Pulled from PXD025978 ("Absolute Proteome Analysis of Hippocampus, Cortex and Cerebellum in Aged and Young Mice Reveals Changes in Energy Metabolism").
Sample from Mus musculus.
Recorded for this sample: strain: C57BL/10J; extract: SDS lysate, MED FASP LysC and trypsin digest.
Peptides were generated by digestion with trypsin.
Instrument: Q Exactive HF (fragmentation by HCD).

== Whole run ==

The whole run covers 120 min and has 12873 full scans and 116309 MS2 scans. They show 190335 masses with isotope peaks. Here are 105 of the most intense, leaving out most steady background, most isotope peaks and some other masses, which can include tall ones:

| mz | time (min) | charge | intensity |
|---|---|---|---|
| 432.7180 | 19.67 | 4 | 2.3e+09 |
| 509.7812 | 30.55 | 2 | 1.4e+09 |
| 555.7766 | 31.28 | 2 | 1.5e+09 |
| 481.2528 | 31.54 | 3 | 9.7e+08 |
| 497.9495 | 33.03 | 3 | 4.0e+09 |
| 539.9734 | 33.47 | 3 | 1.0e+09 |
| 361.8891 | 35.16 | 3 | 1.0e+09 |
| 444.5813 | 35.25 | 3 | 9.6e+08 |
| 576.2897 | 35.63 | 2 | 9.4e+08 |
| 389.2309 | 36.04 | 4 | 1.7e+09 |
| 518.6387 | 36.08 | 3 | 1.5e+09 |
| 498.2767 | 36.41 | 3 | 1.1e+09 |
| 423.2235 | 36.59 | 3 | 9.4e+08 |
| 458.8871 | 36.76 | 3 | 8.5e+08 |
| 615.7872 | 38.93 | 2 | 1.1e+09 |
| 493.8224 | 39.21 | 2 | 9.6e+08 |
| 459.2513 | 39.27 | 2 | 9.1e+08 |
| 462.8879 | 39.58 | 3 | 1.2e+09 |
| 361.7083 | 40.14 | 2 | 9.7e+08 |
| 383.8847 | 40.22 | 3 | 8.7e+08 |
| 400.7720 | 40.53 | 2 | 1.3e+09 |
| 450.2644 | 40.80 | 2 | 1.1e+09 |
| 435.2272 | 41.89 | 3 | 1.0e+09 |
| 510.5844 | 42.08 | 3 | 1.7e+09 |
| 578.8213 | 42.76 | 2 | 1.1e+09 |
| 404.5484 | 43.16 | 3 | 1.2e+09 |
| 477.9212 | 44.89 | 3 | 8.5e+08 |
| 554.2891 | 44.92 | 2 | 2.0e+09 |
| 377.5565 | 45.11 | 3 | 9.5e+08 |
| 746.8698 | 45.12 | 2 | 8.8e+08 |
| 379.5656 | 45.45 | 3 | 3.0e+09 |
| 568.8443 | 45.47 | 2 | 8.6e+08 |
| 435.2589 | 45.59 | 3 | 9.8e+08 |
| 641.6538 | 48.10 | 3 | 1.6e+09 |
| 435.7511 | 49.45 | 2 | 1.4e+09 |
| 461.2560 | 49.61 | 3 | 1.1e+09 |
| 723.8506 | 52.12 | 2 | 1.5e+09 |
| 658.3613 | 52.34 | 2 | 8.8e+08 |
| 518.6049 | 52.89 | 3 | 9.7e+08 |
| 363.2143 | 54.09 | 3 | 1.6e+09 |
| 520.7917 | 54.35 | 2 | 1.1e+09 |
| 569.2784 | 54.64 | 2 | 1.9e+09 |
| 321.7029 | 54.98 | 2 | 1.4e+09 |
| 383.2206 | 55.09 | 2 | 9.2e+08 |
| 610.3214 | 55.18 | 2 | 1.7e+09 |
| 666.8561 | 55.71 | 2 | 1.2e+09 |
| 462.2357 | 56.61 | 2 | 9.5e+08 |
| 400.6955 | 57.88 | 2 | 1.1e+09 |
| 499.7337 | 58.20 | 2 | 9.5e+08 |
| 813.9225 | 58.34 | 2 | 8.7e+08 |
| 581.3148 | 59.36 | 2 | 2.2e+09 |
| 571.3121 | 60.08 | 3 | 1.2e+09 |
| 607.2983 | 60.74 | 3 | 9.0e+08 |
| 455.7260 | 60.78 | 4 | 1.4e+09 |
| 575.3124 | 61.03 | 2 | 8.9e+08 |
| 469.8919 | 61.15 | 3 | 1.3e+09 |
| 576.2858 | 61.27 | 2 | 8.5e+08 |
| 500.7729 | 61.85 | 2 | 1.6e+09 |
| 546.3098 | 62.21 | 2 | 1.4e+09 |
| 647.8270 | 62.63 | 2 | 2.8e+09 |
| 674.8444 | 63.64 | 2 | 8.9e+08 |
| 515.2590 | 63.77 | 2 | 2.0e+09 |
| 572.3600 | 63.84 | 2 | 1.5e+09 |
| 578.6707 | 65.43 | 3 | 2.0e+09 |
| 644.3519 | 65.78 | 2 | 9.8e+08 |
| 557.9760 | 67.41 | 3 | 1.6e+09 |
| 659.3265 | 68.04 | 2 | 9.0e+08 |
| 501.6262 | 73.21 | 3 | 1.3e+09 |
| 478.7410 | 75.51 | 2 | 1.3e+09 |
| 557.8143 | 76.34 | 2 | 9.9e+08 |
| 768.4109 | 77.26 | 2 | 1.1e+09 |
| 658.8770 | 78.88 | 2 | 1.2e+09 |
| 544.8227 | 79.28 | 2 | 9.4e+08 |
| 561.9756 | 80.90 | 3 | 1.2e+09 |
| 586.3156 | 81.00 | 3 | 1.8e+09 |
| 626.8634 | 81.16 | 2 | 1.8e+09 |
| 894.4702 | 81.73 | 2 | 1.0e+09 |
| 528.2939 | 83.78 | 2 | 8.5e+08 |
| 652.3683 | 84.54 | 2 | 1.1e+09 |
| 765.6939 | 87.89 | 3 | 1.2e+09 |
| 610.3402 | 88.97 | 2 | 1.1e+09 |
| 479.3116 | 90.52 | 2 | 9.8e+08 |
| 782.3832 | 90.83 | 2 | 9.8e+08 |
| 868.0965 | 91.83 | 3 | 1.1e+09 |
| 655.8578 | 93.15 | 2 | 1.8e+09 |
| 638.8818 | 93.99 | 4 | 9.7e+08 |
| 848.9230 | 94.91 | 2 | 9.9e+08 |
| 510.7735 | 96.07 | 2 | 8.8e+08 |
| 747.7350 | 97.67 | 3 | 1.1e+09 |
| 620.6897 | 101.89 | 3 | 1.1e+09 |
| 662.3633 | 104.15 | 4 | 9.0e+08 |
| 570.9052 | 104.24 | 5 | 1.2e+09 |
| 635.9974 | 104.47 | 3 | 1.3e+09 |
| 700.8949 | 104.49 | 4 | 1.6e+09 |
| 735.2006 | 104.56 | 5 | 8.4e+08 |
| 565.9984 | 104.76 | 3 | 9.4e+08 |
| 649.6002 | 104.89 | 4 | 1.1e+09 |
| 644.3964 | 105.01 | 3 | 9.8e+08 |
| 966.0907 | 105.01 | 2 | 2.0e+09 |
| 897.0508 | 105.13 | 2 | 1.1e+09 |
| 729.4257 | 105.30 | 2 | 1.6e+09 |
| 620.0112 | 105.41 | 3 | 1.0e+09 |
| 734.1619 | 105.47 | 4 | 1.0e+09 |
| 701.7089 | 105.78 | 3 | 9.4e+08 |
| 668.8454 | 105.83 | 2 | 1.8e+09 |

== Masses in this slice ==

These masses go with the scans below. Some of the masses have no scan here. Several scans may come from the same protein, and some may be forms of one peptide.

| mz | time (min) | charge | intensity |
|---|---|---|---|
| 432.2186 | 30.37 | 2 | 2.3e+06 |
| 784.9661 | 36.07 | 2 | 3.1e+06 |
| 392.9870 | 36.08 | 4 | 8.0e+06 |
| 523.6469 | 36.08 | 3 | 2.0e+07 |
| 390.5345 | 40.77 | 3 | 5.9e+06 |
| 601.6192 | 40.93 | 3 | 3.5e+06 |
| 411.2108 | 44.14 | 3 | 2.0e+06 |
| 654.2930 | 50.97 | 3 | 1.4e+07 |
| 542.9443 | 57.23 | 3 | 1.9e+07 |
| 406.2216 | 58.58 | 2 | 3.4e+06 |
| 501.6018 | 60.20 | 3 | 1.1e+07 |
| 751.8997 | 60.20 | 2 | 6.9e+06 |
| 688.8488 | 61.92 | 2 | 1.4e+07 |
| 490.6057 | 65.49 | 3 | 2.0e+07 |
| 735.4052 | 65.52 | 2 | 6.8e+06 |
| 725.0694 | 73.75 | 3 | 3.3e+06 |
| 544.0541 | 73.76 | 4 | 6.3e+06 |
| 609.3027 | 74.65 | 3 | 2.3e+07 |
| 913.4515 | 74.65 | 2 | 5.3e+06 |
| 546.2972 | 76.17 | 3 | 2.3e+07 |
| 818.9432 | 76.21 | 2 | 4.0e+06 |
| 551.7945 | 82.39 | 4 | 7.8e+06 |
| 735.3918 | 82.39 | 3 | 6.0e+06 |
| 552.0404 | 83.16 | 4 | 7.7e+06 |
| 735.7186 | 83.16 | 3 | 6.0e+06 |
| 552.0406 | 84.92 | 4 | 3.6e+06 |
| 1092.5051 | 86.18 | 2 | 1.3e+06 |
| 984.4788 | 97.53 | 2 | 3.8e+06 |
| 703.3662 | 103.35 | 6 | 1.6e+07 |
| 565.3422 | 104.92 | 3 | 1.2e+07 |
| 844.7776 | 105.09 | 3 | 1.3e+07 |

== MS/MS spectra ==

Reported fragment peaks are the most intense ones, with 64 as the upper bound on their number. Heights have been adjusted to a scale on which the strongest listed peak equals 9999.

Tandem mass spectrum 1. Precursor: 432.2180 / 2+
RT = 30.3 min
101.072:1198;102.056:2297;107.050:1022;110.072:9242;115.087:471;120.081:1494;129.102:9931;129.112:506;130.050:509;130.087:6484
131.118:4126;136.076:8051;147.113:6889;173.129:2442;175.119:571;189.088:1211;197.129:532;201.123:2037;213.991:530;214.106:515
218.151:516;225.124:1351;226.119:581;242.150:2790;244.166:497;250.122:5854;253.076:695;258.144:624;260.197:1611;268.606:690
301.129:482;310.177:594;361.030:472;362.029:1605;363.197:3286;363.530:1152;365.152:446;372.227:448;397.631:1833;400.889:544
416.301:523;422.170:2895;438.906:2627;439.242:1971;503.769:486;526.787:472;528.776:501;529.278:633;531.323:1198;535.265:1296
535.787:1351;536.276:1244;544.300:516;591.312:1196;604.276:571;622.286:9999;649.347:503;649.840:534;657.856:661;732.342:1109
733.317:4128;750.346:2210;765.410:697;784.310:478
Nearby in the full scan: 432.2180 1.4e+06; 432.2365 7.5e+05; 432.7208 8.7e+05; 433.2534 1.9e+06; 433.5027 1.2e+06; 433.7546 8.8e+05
Best candidate: IQSLGDCK
Conf.: 0.99
Protein: Alanine--tRNA ligase, cytoplasmic (Aars1, Q8BGQ7)
Assigned peaks: 101.072: immonium Q | 129.102: y1-H2O | 130.087: y1-NH3 | 147.113: y1 | 225.124: b2-NH3 | 242.150: b2 | 250.122: y2 | 258.144: SLG internal | 365.152: y3 | 422.170: y4 | 604.276: y6-H2O | 622.286: y6 | 732.342: y7-H2O | 733.317: y7-NH3 | 750.346: y7

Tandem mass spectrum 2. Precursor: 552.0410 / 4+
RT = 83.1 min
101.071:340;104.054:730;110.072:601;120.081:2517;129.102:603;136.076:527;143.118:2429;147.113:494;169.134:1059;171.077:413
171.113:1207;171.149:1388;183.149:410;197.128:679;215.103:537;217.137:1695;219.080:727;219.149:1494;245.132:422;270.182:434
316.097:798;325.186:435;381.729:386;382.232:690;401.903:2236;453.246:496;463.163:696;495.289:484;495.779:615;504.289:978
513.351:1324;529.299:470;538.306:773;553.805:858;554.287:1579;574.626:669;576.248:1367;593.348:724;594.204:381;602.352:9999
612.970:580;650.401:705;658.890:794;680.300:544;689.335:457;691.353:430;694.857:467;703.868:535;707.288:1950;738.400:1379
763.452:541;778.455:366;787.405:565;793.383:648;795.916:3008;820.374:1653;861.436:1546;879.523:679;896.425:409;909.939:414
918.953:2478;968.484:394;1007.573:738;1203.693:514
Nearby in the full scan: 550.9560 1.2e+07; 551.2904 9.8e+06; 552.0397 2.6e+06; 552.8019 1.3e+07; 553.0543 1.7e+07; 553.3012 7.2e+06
Best candidate: GLVVDMN[Deamidated]GFEEERRLAQLK
Conf.: 0.90
Protein: Alanine--tRNA ligase, cytoplasmic (Aars1, Q8BGQ7)
Assigned peaks: 101.071: immonium Q | 104.054: immonium M | 120.081: immonium F | 129.102: y1-H2O | 143.118: a2 | 147.113: y1 | 171.113: b2 | 270.182: b3 | 574.626: y14 3+ | 612.970: y15 3+ | 738.400: y12 2+ | 787.405: y13-NH3 2+ | 795.916: y13 2+ | 861.436: y14 2+ | 909.939: y15-H2O 2+ | 918.953: y15 2+ | 968.484: y16 2+

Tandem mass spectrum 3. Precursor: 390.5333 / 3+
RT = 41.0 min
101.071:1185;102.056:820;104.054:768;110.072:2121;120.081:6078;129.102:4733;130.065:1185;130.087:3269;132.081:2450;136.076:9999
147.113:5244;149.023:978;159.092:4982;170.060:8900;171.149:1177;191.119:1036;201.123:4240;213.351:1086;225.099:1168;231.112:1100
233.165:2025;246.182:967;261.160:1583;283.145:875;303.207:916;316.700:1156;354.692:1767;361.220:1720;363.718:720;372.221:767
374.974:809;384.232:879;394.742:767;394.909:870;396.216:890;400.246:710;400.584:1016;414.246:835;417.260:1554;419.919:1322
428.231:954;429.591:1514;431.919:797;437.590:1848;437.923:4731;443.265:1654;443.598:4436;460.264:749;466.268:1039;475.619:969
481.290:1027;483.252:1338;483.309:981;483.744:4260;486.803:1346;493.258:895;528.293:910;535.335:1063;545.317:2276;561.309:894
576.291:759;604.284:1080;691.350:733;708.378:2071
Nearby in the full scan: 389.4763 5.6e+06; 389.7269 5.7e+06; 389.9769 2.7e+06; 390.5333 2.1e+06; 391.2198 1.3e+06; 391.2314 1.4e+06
Best candidate: WQFYQNRK
Conf.: 0.99
Protein: Keratin, type II cuticular Hb1 (Krt81, Q9ERE2) (or a close relative), a common contaminant
Assigned peaks: 101.071: immonium Q | 120.081: immonium F | 129.102: y1-H2O | 130.087: y1-NH3 | 136.076: immonium Y | 147.113: y1 | 159.092: immonium W | 354.692: y5 2+ | 417.260: y3 | 428.231: y6 2+ | 483.744: y7-NH3 2+ | 528.293: y4-NH3 | 545.317: y4 | 691.350: y5-NH3 | 708.378: y5

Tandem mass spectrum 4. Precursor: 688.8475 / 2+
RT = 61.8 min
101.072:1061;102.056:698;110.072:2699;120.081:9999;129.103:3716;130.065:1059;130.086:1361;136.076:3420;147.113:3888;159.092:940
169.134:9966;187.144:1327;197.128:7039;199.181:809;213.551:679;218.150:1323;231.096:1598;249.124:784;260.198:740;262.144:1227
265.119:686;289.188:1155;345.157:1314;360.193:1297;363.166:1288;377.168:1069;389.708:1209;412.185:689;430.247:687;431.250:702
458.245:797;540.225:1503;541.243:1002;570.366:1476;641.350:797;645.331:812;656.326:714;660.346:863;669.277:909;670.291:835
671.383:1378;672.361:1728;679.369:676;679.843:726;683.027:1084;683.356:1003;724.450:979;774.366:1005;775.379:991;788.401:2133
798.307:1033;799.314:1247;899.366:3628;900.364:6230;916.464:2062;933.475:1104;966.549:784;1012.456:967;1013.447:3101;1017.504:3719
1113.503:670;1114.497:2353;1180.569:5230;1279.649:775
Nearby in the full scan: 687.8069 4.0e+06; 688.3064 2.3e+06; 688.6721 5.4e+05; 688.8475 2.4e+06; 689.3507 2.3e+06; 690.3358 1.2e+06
Best candidate: PVYTQDCPLAAAK
Conf.: 0.99
Protein: Alanine--tRNA ligase, cytoplasmic (Aars1, Q8BGQ7)
Assigned peaks: 101.072: immonium Q | 129.103: y1-H2O | 130.086: y1-NH3 | 136.076: immonium Y | 147.113: y1 | 169.134: a2 | 197.128: b2 | 218.150: y2 | 289.188: y3 | 360.193: b3 | 570.366: y6 | 679.843: precursor-H2O 2+ | 788.401: y8 | 916.464: y9 | 1017.504: y10 | 1180.569: y11 | 1279.649: y12

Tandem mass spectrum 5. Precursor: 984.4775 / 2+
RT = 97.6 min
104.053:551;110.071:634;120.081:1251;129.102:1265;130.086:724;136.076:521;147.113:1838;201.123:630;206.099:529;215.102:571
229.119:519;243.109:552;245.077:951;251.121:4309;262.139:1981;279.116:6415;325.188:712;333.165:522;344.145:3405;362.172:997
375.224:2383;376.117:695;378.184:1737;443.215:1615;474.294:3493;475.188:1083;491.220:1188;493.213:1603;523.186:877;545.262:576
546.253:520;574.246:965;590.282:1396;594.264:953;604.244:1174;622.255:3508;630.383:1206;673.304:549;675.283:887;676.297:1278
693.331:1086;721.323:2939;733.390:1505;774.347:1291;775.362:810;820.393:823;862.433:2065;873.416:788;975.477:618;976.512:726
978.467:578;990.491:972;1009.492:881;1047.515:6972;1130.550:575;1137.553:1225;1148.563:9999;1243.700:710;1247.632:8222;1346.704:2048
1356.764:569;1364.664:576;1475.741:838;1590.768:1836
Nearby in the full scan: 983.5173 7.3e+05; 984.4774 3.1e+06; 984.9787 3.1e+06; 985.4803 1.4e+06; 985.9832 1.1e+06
Best candidate: MFVDEVVTGQECGVVLDK
Conf.: 0.99
Protein: Alanine--tRNA ligase, cytoplasmic (Aars1, Q8BGQ7)
Assigned peaks: 104.053: immonium M | 120.081: immonium F | 129.102: y1-H2O | 130.086: y1-NH3 | 147.113: y1 | 201.123: VT internal | 215.102: VD internal | 229.119: EV internal | 245.077: DE internal | 251.121: a2 | 262.139: y2 | 279.116: b2 | 344.145: VDE internal | 362.172: FVD internal | 375.224: y3 | 378.184: b3 | 443.215: VDEV internal | 474.294: y4 | 493.213: b4 | 594.264: a5 | 604.244: b5-H2O | 622.255: b5 | 630.383: y6 | 693.331: a6 | 721.323: b6 | 733.390: y7 | 820.393: b7 | 862.433: y8 | 975.477: precursor-H2O 2+ | 978.467: b9 | 990.491: y9 | 1047.515: y10 | 1130.550: y11-H2O | 1148.563: y11 | 1247.632: y12 | 1346.704: y13 | 1475.741: y14 | 1590.768: y15

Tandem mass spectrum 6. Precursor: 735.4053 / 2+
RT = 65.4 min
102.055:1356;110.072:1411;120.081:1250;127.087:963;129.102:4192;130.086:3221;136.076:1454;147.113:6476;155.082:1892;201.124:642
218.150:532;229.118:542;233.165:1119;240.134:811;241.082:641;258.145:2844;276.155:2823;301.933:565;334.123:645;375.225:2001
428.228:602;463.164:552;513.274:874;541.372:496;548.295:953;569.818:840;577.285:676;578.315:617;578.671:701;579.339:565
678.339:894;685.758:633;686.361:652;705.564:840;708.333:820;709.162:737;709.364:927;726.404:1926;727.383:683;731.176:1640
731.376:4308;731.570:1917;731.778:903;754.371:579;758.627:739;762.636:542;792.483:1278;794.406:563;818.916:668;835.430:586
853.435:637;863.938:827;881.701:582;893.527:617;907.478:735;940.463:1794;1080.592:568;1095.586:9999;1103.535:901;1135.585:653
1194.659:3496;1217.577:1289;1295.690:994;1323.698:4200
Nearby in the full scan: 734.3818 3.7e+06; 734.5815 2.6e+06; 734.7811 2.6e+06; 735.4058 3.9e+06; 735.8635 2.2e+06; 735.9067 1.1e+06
Best candidate: LFYRVLTSDVEK
Conf.: 0.90
Protein: NADP-dependent malic enzyme, mitochondrial (Me3, Q8BMF3)
Assigned peaks: 102.055: immonium E | 120.081: immonium F | 129.102: y1-H2O | 130.086: y1-NH3 | 136.076: immonium Y | 147.113: y1 | 201.124: VE-CO internal | 229.118: VE internal | 233.165: a2 | 258.145: y2-H2O | 276.155: y2 | 375.225: y3 | 548.295: b9 2+ | 577.285: y5 | 678.339: y6 | 726.404: precursor-H2O 2+ | 792.483: b6 | 893.527: b7 | 1095.586: b9 | 1194.659: b10 | 1323.698: b11
Likely co-fragmented peptide: M[Oxidation]WEVLESTTQTK, 2+, precursor 734.85. Ions: 334.123: b2 | 463.164: b3 | 578.315: y5 | 907.478: y8 | 1135.585: y10

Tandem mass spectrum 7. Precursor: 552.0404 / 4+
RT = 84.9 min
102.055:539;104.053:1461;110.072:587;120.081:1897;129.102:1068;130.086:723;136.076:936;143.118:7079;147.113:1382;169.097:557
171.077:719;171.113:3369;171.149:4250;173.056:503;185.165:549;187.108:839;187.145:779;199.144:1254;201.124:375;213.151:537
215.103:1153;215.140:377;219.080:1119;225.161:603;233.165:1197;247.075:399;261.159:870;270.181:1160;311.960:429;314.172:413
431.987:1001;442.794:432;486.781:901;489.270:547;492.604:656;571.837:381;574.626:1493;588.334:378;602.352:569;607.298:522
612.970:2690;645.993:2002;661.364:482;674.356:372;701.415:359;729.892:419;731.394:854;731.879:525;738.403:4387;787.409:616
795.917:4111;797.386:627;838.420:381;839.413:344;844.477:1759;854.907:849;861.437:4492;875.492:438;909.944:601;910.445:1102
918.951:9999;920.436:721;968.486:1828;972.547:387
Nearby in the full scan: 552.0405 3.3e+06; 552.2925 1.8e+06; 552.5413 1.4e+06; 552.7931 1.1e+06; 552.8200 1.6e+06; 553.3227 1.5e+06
Same precursor as scan 2, but 2 min later. Shared peaks include scan 2's y1, y12 2+, y13 2+, y14 2+, y14 3+, y15 2+, y15 3+ and y16 2+.
Best candidate: GLVVDMN[Deamidated]GFEEERRLAQLK
Conf.: 0.99
Protein: Alanine--tRNA ligase, cytoplasmic (Aars1, Q8BGQ7)
Assigned peaks: 102.055: immonium E | 104.053: immonium M | 120.081: immonium F | 129.102: y1-H2O | 130.086: y1-NH3 | 143.118: a2 | 147.113: y1 | 171.113: b2 | 171.149: VV-CO internal | 173.056: N[Deamidated]G internal | 187.108: VD-CO internal | 199.144: VV internal | 215.103: VD internal | 219.080: DM-CO internal | 247.075: DM internal | 270.181: b3 | 314.172: VVD internal | 442.794: y7 2+ | 492.604: y12 3+ | 571.837: y9 2+ | 574.626: y14 3+ | 612.970: y15 3+ | 645.993: y16 3+ | 729.892: y12-NH3 2+ | 738.403: y12 2+ | 787.409: y13-NH3 2+ | 795.917: y13 2+ | 861.437: y14 2+ | 909.944: y15-H2O 2+ | 910.445: y15-NH3 2+ | 918.951: y15 2+ | 968.486: y16 2+

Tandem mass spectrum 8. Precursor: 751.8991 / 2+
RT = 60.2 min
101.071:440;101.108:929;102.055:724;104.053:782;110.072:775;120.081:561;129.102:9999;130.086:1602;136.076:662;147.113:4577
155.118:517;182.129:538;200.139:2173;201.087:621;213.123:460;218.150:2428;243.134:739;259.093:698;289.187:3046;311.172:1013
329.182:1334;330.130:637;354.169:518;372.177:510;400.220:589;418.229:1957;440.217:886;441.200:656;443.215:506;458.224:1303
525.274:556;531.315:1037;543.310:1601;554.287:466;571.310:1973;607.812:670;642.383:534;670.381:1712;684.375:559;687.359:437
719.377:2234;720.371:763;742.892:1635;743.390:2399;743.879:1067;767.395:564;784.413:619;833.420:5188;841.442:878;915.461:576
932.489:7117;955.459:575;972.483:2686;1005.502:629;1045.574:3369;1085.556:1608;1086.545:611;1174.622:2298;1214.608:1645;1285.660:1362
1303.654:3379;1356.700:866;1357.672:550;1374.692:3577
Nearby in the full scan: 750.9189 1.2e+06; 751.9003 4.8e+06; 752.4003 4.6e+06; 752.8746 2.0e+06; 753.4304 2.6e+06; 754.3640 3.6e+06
Best candidate: KAEEIVNGMIEAAK
Conf.: 0.99
Protein: Alanine--tRNA ligase, cytoplasmic (Aars1, Q8BGQ7)
Assigned peaks: 101.108: a1 | 102.055: immonium E | 104.053: immonium M | 129.102: y1-H2O | 130.086: y1-NH3 | 147.113: y1 | 182.129: b2-H2O | 200.139: b2 | 201.087: AE internal | 218.150: y2 | 243.134: EI internal | 259.093: EE internal | 289.187: y3 | 311.172: b3-H2O | 329.182: b3 | 330.130: AEE internal | 354.169: EEI-H2O internal | 372.177: EEI internal | 400.220: y4-H2O | 418.229: y4 | 440.217: b4-H2O | 441.200: b4-NH3 | 443.215: AEEI internal | 458.224: b4 | 531.315: y5 | 554.287: b5-NH3 | 571.310: b5 | 607.812: b11 2+ | 642.383: a6 | 670.381: b6 | 719.377: y7 | 742.892: precursor-H2O 2+ | 743.390: precursor-NH3 2+ | 767.395: b7-NH3 | 784.413: b7 | 833.420: y8 | 841.442: b8 | 915.461: y9-NH3 | 932.489: y9 | 955.459: b9-NH3 | 972.483: b9 | 1045.574: y10 | 1085.556: b10 | 1174.622: y11 | 1214.608: b11 | 1285.660: b12 | 1303.654: y12 | 1356.700: b13 | 1357.672: y13-NH3 | 1374.692: y13

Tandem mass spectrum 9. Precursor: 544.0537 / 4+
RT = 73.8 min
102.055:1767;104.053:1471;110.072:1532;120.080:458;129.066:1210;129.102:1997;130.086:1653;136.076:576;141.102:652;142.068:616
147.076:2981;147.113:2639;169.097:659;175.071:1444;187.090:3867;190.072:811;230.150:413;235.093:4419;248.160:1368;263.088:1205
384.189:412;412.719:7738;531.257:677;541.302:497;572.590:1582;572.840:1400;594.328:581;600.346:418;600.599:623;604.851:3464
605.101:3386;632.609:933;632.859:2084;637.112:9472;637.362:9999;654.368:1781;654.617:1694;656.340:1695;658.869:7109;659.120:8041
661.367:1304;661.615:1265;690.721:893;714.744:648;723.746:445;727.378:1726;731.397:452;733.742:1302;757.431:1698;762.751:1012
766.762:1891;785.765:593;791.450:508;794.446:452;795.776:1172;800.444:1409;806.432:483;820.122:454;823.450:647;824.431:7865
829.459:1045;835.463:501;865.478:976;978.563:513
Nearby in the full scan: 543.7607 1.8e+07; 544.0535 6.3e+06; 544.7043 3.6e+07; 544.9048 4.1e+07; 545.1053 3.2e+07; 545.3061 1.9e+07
Best candidate: NAQVRGGYVLHIGTIYGNLK
Conf.: 0.60
Not ruled out: anything else - 0.40
Protein: Alanine--tRNA ligase, cytoplasmic (Aars1, Q8BGQ7), if the peptide is right
Assigned peaks: 110.072: immonium H | 129.102: y1-H2O | 130.086: y1-NH3 | 136.076: immonium Y | 147.113: y1 | 594.328: y5 | 794.446: y15-NH3 2+ | 865.478: y8 | 978.563: y9

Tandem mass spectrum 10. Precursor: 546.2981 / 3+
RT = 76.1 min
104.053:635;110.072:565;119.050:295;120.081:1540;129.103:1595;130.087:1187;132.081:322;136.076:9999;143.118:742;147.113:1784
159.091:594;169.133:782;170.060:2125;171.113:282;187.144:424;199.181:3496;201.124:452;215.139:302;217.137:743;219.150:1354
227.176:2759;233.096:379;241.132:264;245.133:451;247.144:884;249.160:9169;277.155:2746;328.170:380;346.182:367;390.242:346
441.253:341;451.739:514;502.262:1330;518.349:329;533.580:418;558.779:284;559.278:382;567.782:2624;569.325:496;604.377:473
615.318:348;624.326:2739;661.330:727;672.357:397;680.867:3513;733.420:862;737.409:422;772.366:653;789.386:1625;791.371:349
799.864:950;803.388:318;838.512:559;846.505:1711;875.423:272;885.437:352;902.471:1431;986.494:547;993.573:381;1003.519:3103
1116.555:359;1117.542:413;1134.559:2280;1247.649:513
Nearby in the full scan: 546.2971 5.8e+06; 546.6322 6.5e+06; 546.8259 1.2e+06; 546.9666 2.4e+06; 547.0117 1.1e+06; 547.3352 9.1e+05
Best candidate: YIILMTLQDRNEK
Conf.: 0.99
Protein: NADP-dependent malic enzyme, mitochondrial (Me3, Q8BMF3)
Assigned peaks: 104.053: immonium M | 129.103: y1-H2O | 130.087: y1-NH3 | 136.076: immonium Y | 147.113: y1 | 187.144: TL-CO internal | 199.181: II-CO internal | 215.139: TL internal | 217.137: LM-CO internal | 227.176: II internal | 233.096: MT internal | 245.133: LM internal | 249.160: a2 | 277.155: b2 | 328.170: LMT-H2O internal | 346.182: LMT internal | 390.242: b3 | 451.739: y7 2+ | 502.262: y8 2+ | 558.779: y9-H2O 2+ | 559.278: y9-H2O 2+ 13C | 567.782: y9 2+ | 615.318: y10-H2O 2+ | 624.326: y10 2+ | 661.330: y5 | 672.357: b11-H2O 2+ | 680.867: y11 2+ | 737.409: y12 2+ | 772.366: y6-NH3 | 789.386: y6 | 885.437: y7-NH3 | 902.471: y7 | 986.494: y8-NH3 | 1003.519: y8 | 1116.555: y9-H2O | 1117.542: y9-NH3 | 1134.559: y9 | 1247.649: y10

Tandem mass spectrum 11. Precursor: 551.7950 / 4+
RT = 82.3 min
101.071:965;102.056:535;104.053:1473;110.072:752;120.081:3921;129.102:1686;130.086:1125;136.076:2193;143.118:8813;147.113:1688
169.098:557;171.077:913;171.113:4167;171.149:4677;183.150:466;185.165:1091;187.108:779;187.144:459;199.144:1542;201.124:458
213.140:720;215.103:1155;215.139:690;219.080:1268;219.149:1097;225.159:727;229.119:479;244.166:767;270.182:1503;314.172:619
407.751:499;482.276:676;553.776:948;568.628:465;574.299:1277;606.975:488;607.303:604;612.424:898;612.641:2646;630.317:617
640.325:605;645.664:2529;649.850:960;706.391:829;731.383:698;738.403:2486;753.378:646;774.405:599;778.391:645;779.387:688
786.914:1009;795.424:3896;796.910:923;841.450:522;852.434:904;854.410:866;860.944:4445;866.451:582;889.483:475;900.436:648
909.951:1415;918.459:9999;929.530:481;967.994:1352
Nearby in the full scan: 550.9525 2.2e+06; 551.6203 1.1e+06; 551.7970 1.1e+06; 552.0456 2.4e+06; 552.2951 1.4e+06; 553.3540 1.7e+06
Relative to scan 7, this peptide measures about 0.98 Da lighter. Shared peaks include that scan's b2, b3, y1 and y12 2+. Shifted by that mass, divided by the ion's charge: that scan's y13 2+ to 795.424, y14 2+ to 860.944, y14 3+ to 574.299, y15 2+ to 918.459, y15 3+ to 612.641.
Best candidate: GLVVDMNGFEEERRLAQLK
Conf.: 0.90
Protein: Alanine--tRNA ligase, cytoplasmic (Aars1, Q8BGQ7)
Assigned peaks: 101.071: immonium Q | 102.056: immonium E | 104.053: immonium M | 120.081: immonium F | 129.102: y1-H2O | 130.086: y1-NH3 | 143.118: a2 | 147.113: y1 | 171.113: b2 | 171.149: VV-CO internal | 187.108: VD-CO internal | 199.144: VV internal | 215.103: VD internal | 270.182: b3 | 314.172: VVD internal | 574.299: y14 3+ | 612.641: y15 3+ | 645.664: y16 3+ | 738.403: y12 2+ | 786.914: y13-NH3 2+ | 795.424: y13 2+ | 852.434: y14-NH3 2+ | 860.944: y14 2+ | 900.436: b16-NH3 2+ | 909.951: y15-NH3 2+ | 918.459: y15 2+ | 967.994: y16 2+

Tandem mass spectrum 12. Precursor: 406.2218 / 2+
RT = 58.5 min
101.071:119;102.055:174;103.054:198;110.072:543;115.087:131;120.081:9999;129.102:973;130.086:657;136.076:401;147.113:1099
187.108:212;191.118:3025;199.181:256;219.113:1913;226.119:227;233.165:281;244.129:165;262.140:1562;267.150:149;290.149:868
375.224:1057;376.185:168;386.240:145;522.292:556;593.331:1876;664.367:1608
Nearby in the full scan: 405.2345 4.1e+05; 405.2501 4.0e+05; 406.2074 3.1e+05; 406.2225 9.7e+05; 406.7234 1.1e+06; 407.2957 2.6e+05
Best candidate: FAAFIDK
Conf.: 0.99
Protein: Keratin, type II cuticular Hb1 (Krt81, Q9ERE2) (or a close relative), a common contaminant
Assigned peaks: 120.081: immonium F | 129.102: y1-H2O | 130.086: y1-NH3 | 147.113: y1 | 191.118: a2 | 219.113: b2 | 244.129: y2-H2O | 262.140: y2 | 290.149: b3 | 375.224: y3 | 376.185: FID internal | 522.292: y4 | 593.331: y5 | 664.367: y6

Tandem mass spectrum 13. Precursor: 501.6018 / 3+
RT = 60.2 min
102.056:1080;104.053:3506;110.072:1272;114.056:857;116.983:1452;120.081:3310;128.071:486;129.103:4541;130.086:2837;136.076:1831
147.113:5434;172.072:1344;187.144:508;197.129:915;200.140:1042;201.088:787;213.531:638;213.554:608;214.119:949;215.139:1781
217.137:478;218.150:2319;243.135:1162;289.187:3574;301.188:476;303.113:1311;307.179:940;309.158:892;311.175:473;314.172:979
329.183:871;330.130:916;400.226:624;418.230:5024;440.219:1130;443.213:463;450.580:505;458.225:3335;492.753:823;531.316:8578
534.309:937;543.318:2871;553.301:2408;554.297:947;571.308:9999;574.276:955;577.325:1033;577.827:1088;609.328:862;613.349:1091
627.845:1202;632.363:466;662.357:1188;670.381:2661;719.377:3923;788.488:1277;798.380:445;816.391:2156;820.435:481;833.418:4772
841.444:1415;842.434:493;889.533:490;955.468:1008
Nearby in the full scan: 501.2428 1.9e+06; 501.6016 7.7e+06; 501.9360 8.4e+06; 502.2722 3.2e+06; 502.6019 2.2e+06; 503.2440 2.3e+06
Same neutral mass as scan 8, at another charge and at about the same time. Shared peaks include that scan's b8, y1, y2, y3, y4, y5, y7 and y8.
Best candidate: KAEEIVNGMIEAAK
Conf.: 0.99
Protein: Alanine--tRNA ligase, cytoplasmic (Aars1, Q8BGQ7)
Assigned peaks: 102.056: immonium E | 104.053: immonium M | 129.103: y1-H2O | 130.086: y1-NH3 | 147.113: y1 | 172.072: NG internal | 200.140: b2 | 201.088: AE internal | 214.119: VN internal | 215.139: EI-CO internal | 218.150: y2 | 243.135: EI internal | 289.187: y3 | 301.188: a3 | 303.113: NGM internal | 311.175: b3-H2O | 314.172: IEA internal | 329.183: b3 | 330.130: AEE internal | 418.230: y4 | 440.219: b4-H2O | 443.213: AEEI internal | 458.225: b4 | 531.316: y5 | 543.318: a5 | 553.301: b5-H2O | 571.308: b5 | 662.357: y6 | 670.381: b6 | 719.377: y7 | 816.391: y8-NH3 | 833.418: y8 | 841.444: b8 | 955.468: b9-NH3

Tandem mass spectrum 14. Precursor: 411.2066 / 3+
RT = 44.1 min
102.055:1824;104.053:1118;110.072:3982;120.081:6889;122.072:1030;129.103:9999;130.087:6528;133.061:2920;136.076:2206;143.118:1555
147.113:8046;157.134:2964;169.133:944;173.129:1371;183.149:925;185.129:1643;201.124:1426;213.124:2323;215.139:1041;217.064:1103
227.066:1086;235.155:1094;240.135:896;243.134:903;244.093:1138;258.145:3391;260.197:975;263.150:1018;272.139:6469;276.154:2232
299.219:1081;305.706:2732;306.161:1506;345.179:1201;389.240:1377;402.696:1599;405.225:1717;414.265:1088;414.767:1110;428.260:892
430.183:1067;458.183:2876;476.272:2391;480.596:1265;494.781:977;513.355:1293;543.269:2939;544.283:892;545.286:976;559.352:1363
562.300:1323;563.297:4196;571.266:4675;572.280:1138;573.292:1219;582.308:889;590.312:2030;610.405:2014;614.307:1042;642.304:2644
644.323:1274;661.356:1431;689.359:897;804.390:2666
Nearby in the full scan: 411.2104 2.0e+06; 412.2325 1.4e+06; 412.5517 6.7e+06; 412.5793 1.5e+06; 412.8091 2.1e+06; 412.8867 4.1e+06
Best candidate: DQAIDYHELK
Conf.: 0.90
Protein: Centrin-3 (Cetn3, O35648)
Assigned peaks: 102.055: immonium E | 110.072: immonium H | 129.103: y1-H2O | 130.087: y1-NH3 | 136.076: immonium Y | 147.113: y1 | 227.066: b2-NH3 | 244.093: b2 | 260.197: y2 | 345.179: y5 2+ | 389.240: y3 | 402.696: y6 2+ | 689.359: y5 | 804.390: y6

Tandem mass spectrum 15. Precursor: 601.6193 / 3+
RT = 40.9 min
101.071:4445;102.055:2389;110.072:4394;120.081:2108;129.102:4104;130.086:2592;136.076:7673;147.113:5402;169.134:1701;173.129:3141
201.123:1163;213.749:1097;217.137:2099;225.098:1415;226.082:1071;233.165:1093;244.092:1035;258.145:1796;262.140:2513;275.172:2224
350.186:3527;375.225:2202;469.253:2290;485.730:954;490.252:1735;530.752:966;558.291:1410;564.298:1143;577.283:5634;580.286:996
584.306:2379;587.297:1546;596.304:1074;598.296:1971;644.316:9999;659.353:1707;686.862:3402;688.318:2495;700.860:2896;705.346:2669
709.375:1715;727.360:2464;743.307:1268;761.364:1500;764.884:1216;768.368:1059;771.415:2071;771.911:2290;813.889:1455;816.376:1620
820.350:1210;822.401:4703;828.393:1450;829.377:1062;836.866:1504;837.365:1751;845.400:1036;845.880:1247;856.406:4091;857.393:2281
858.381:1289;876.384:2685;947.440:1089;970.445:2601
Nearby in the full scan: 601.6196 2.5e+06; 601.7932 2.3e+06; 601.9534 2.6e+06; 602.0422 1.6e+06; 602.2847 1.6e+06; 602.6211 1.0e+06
Best candidate: IMRYYENQQSDLDK
Conf.: 0.99
Protein: NADP-dependent malic enzyme, mitochondrial (Me3, Q8BMF3)
Assigned peaks: 101.071: immonium Q | 102.055: immonium E | 129.102: y1-H2O | 130.086: y1-NH3 | 136.076: immonium Y | 147.113: y1 | 201.123: b3 2+ | 217.137: a2 | 262.140: y2 | 375.225: y3 | 485.730: b7 2+ | 490.252: y4 | 564.298: b4 | 577.283: y5 | 688.318: y6-NH3 | 705.346: y6 | 727.360: b5 | 816.376: y7-NH3 | 820.350: b13-NH3 2+ | 836.866: y13-NH3 2+ | 837.365: y13-NH3 2+ 13C | 856.406: b6 | 947.440: y8 | 970.445: b7
Likely co-fragmented peptide: GSCSRAVNREINLQDYEGHQK, 4+, precursor 601.79. Ions: 275.172: y2 | 469.253: y4 | 598.296: y5 | 761.364: y6 | 876.384: y7

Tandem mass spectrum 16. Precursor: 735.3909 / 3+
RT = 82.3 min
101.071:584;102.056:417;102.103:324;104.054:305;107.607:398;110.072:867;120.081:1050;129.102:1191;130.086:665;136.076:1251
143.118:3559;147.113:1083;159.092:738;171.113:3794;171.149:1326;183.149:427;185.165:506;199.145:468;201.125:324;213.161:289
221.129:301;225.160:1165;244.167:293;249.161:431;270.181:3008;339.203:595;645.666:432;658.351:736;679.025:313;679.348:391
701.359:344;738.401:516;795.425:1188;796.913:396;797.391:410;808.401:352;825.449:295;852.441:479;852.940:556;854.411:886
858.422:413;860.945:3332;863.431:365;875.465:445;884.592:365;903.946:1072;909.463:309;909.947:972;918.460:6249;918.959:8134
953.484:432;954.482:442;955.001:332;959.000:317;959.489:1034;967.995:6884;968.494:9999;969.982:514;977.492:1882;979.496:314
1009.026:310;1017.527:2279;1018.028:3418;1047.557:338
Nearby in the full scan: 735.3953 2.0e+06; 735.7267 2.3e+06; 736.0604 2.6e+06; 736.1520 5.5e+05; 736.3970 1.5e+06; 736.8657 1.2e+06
Same neutral mass as scan 11, in a different charge state and at about the same time. Recurring here: scan 11's b3, y1, y12 2+, y13 2+, y14 2+, y15 2+, y16 2+ and y16 3+.
Best candidate: GLVVDMNGFEEERRLAQLK
Conf.: 0.90
Protein: Alanine--tRNA ligase, cytoplasmic (Aars1, Q8BGQ7)
Assigned peaks: 101.071: immonium Q | 102.056: immonium E | 104.054: immonium M | 120.081: immonium F | 129.102: y1-H2O | 130.086: y1-NH3 | 143.118: a2 | 147.113: y1 | 171.113: b2 | 171.149: VV-CO internal | 185.165: LV-CO internal | 199.145: VV internal | 213.161: LV internal | 270.181: b3 | 645.666: y16 3+ | 738.401: y12 2+ | 795.425: y13 2+ | 852.441: y14-NH3 2+ | 852.940: y14-NH3 2+ 13C | 860.945: y14 2+ | 909.463: y15-H2O 2+ | 909.947: y15-NH3 2+ | 918.460: y15 2+ | 918.959: y15 2+ 13C | 959.489: y16-NH3 2+ | 967.995: y16 2+ | 968.494: y16 2+ 13C | 1017.527: y17 2+ | 1018.028: y17 2+ 13C

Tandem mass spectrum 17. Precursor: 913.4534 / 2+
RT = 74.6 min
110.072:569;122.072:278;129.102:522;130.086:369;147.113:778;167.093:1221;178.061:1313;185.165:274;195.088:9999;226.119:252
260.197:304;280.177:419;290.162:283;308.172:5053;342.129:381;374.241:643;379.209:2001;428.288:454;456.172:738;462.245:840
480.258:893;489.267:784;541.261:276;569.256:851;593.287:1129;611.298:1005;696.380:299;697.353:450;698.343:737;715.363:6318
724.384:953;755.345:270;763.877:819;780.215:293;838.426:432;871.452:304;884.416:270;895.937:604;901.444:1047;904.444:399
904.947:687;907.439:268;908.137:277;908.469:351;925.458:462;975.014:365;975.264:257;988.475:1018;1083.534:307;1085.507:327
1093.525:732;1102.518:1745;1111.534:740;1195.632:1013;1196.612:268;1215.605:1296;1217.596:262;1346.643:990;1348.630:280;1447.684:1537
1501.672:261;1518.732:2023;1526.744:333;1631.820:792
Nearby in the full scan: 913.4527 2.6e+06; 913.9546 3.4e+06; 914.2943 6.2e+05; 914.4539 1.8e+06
Best candidate: GHIATMLNSWPEDNIK
Conf.: 0.99
Protein: NADP-dependent malic enzyme, mitochondrial (Me3, Q8BMF3)
Assigned peaks: 110.072: immonium H | 129.102: y1-H2O | 130.086: y1-NH3 | 147.113: y1 | 167.093: a2 | 195.088: b2 | 260.197: y2 | 280.177: a3 | 290.162: b3-H2O | 308.172: b3 | 342.129: PED internal | 374.241: y3 | 379.209: b4 | 456.172: PEDN internal | 462.245: b5-H2O | 480.258: b5 | 489.267: y4 | 569.256: PEDNI internal | 593.287: b6-H2O | 611.298: b6 | 697.353: y6-H2O | 698.343: y6-NH3 | 715.363: y6 | 724.384: b7 | 838.426: b8 | 884.416: y7-NH3 | 901.444: y7 | 904.444: precursor-H2O 2+ | 904.947: precursor-H2O 2+ 13C | 907.439: b9-H2O | 925.458: b9 | 988.475: y8 | 1093.525: b10-H2O | 1102.518: y9 | 1111.534: b10 | 1215.605: y10 | 1346.643: y11 | 1447.684: y12 | 1518.732: y13 | 1631.820: y14

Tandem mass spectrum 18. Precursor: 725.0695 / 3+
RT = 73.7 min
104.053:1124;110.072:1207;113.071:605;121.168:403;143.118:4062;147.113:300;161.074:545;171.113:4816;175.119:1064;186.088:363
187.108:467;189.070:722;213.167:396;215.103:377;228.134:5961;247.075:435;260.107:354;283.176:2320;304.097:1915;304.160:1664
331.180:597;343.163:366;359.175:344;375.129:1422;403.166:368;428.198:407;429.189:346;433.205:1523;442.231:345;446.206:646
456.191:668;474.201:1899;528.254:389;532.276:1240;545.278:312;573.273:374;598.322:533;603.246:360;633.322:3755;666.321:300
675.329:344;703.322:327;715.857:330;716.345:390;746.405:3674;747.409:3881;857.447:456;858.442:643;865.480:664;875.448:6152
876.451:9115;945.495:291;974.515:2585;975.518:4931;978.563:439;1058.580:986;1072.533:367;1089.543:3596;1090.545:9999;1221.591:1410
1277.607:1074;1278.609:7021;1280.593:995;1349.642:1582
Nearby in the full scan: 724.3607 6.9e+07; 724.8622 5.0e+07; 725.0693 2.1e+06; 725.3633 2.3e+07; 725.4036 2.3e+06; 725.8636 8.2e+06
Best candidate: NAQVRGGYVLHIGTIYGNLK
Conf.: 0.55
Not ruled out: anything else - 0.45
Protein: Alanine--tRNA ligase, cytoplasmic (Aars1, Q8BGQ7), if the peptide is right
Assigned peaks: 110.072: immonium H | 147.113: y1 | 186.088: b2 | 598.322: b11 2+ | 865.480: y8 | 945.495: b9 | 978.563: y9 | 1058.580: b10
Likely co-fragmented peptide: VAGMDVELTVEER, 2+, precursor 724.36. Ions: 171.113: b2 | 175.119: y1 | 228.134: b3 | 304.160: y2 | 359.175: b4 | 433.205: y3 | 474.201: b5 | 532.276: y4 | 573.273: b6 | 633.322: y5 | 746.405: y6 | 875.448: y7 | 974.515: y8 | 1089.543: y9 | 1277.607: y11

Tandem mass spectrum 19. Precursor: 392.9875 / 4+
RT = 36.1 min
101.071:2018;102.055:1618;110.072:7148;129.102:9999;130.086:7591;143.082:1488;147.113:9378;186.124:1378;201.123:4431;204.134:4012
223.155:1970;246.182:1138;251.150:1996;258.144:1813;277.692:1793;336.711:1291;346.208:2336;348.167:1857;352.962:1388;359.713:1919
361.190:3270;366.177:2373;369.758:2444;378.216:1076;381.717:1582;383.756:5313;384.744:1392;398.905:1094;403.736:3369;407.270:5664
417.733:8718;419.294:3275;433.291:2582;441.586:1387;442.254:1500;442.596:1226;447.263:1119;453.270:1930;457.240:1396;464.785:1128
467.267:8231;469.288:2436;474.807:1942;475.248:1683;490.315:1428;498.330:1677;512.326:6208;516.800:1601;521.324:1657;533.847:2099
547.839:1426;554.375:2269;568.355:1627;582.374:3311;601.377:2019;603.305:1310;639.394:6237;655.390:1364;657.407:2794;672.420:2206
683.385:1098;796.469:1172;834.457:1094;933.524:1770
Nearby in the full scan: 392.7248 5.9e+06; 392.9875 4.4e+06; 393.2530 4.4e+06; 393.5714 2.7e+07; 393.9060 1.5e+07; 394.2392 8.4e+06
Best candidate: GIRRIVAVTGAEAQK
Conf.: 0.99
Protein: Alanine--tRNA ligase, cytoplasmic (Aars1, Q8BGQ7)
Assigned peaks: 101.071: immonium Q | 102.055: immonium E | 129.102: y1-H2O | 130.086: y1-NH3 | 147.113: y1 | 258.144: y2-NH3 | 346.208: y3 | 383.756: b7 2+ | 433.291: b8 2+ | 457.240: y4-H2O | 474.807: b9-H2O 2+ | 475.248: y4 | 512.326: b10 2+ | 547.839: b11 2+ | 603.305: y6

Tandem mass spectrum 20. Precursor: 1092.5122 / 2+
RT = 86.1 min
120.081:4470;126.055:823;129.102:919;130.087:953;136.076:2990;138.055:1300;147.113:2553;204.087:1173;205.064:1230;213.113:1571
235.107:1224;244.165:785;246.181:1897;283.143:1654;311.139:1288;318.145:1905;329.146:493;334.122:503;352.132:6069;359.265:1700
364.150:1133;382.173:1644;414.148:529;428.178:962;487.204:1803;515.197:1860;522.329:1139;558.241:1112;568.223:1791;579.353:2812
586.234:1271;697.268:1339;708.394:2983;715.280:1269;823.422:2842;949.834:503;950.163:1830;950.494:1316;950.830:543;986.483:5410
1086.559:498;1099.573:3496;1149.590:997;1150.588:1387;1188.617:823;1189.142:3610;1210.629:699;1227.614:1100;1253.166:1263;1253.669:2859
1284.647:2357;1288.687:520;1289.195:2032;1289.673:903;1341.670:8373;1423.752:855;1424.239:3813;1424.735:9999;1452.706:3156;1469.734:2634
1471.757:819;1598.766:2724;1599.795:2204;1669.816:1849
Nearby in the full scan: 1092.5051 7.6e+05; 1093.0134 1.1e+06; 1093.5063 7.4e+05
Best candidate: TCFYAEQGGQIYDEGYLVK
Conf.: 0.90
Protein: Alanine--tRNA ligase, cytoplasmic (Aars1, Q8BGQ7)
Assigned peaks: 120.081: immonium F | 129.102: y1-H2O | 130.087: y1-NH3 | 136.076: immonium Y | 147.113: y1 | 205.064: b2 | 235.107: YA internal | 246.181: y2 | 283.143: FY-CO internal | 311.139: FY internal | 329.146: AEQ internal | 334.122: b3-H2O | 352.132: b3 | 359.265: y3 | 364.150: YAE internal | 414.148: CFY internal | 487.204: a4 | 515.197: b4 | 522.329: y4 | 558.241: a5 | 568.223: b5-H2O | 579.353: y5 | 586.234: b5 | 697.268: b6-H2O | 708.394: y6 | 715.280: b6 | 823.422: y7 | 986.483: y8 | 1099.573: y9 | 1227.614: y10 | 1284.647: y11 | 1341.670: y12 | 1452.706: y13-NH3 | 1469.734: y13 | 1598.766: y14 | 1669.816: y15

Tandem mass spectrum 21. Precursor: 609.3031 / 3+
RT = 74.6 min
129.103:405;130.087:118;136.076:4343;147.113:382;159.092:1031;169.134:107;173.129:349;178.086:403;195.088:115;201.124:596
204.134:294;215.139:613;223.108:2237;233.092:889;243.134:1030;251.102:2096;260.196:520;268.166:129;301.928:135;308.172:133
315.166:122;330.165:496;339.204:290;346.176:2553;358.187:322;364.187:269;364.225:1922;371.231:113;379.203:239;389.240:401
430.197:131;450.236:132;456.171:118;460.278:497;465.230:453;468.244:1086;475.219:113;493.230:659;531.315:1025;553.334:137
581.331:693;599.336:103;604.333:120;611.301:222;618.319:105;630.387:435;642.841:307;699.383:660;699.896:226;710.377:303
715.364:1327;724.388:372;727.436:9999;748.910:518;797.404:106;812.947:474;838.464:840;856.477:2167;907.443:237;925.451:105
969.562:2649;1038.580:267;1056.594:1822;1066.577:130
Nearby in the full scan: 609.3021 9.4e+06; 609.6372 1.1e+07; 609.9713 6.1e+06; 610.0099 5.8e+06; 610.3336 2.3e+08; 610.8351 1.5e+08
Same neutral mass as scan 17, in a different charge state and at about the same time. Shared peaks include scan 17's b3, b4, b6, b7, b9, y1, y2 and y6.
Best candidate: GHIATMLNSWPEDNIK
Conf.: 0.90
Protein: NADP-dependent malic enzyme, mitochondrial (Me3, Q8BMF3)
Assigned peaks: 129.103: y1-H2O | 130.087: y1-NH3 | 147.113: y1 | 159.092: immonium W | 195.088: b2 | 260.196: y2 | 308.172: b3 | 358.187: y6 2+ | 379.203: b4 | 611.301: b6 | 618.319: y5 | 715.364: y6 | 724.388: b7 | 907.443: b9-H2O | 925.451: b9

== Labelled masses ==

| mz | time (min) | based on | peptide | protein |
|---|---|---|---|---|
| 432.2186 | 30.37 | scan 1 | IQSLGDCK | Aars1 |
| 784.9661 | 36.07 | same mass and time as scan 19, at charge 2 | GIRRIVAVTGAEAQK | Aars1 |
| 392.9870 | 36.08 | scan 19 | GIRRIVAVTGAEAQK | Aars1 |
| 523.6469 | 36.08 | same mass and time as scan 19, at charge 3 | GIRRIVAVTGAEAQK | Aars1 |
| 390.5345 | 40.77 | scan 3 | WQFYQNRK | Krt81 (or a close relative), a contaminant |
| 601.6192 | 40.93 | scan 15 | IMRYYENQQSDLDK | Me3 |
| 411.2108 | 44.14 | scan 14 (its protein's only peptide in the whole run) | DQAIDYHELK | Cetn3 (rests on one peptide) |
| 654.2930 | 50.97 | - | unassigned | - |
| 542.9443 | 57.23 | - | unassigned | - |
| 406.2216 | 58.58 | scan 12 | FAAFIDK | Krt81 (or a close relative), a contaminant |
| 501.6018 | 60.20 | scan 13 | KAEEIVNGMIEAAK | Aars1 |
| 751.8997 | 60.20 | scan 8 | KAEEIVNGMIEAAK | Aars1 |
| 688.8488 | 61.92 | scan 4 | PVYTQDCPLAAAK | Aars1 |
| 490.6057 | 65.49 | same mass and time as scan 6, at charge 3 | LFYRVLTSDVEK | Me3 |
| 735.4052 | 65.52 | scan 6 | LFYRVLTSDVEK | Me3 |
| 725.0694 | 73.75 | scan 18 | NAQVRGGYVLHIGTIYGNLK (uncertain) | Aars1, if the peptide is right |
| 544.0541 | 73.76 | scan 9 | NAQVRGGYVLHIGTIYGNLK (uncertain) | Aars1, if the peptide is right |
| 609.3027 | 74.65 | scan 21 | GHIATMLNSWPEDNIK | Me3 |
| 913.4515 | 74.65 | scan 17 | GHIATMLNSWPEDNIK | Me3 |
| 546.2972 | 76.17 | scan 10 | YIILMTLQDRNEK | Me3 |
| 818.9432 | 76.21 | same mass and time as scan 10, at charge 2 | YIILMTLQDRNEK | Me3 |
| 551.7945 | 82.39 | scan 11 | GLVVDMNGFEEERRLAQLK | Aars1 |
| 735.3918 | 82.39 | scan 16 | GLVVDMNGFEEERRLAQLK | Aars1 |
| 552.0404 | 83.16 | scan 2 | GLVVDMN[Deamidated]GFEEERRLAQLK | Aars1 |
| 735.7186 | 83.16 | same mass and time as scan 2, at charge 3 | GLVVDMN[Deamidated]GFEEERRLAQLK | Aars1 |
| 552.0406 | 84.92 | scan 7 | GLVVDMN[Deamidated]GFEEERRLAQLK | Aars1 |
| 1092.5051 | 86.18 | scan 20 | TCFYAEQGGQIYDEGYLVK | Aars1 |
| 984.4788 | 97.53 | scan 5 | MFVDEVVTGQECGVVLDK | Aars1 |
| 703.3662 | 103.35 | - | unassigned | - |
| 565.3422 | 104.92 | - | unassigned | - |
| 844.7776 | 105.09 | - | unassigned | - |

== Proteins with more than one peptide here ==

- Scans 1, 2, 4, 5, 7, 8, 11, 13, 16, 19 and 20: 7 peptides of Alanine--tRNA ligase, cytoplasmic (Aars1, Q8BGQ7). These scans cover residues 397-404, 433-451, 514-550, 651-677 and 748-762 of its 968 residues. Scans 9 and 18 may belong here too.
- Scans 3 and 12: 2 peptides of Keratin, type II cuticular Hb1 (Krt81, Q9ERE2), a common contaminant. These scans cover residues 117-123 and 138-145 of its 481 residues. Each could also come from a close relative.
- Scans 6, 10, 15, 17 and 21: 4 peptides of NADP-dependent malic enzyme, mitochondrial (Me3, Q8BMF3). These scans cover residues 93-131 and 166-181 of its 604 residues.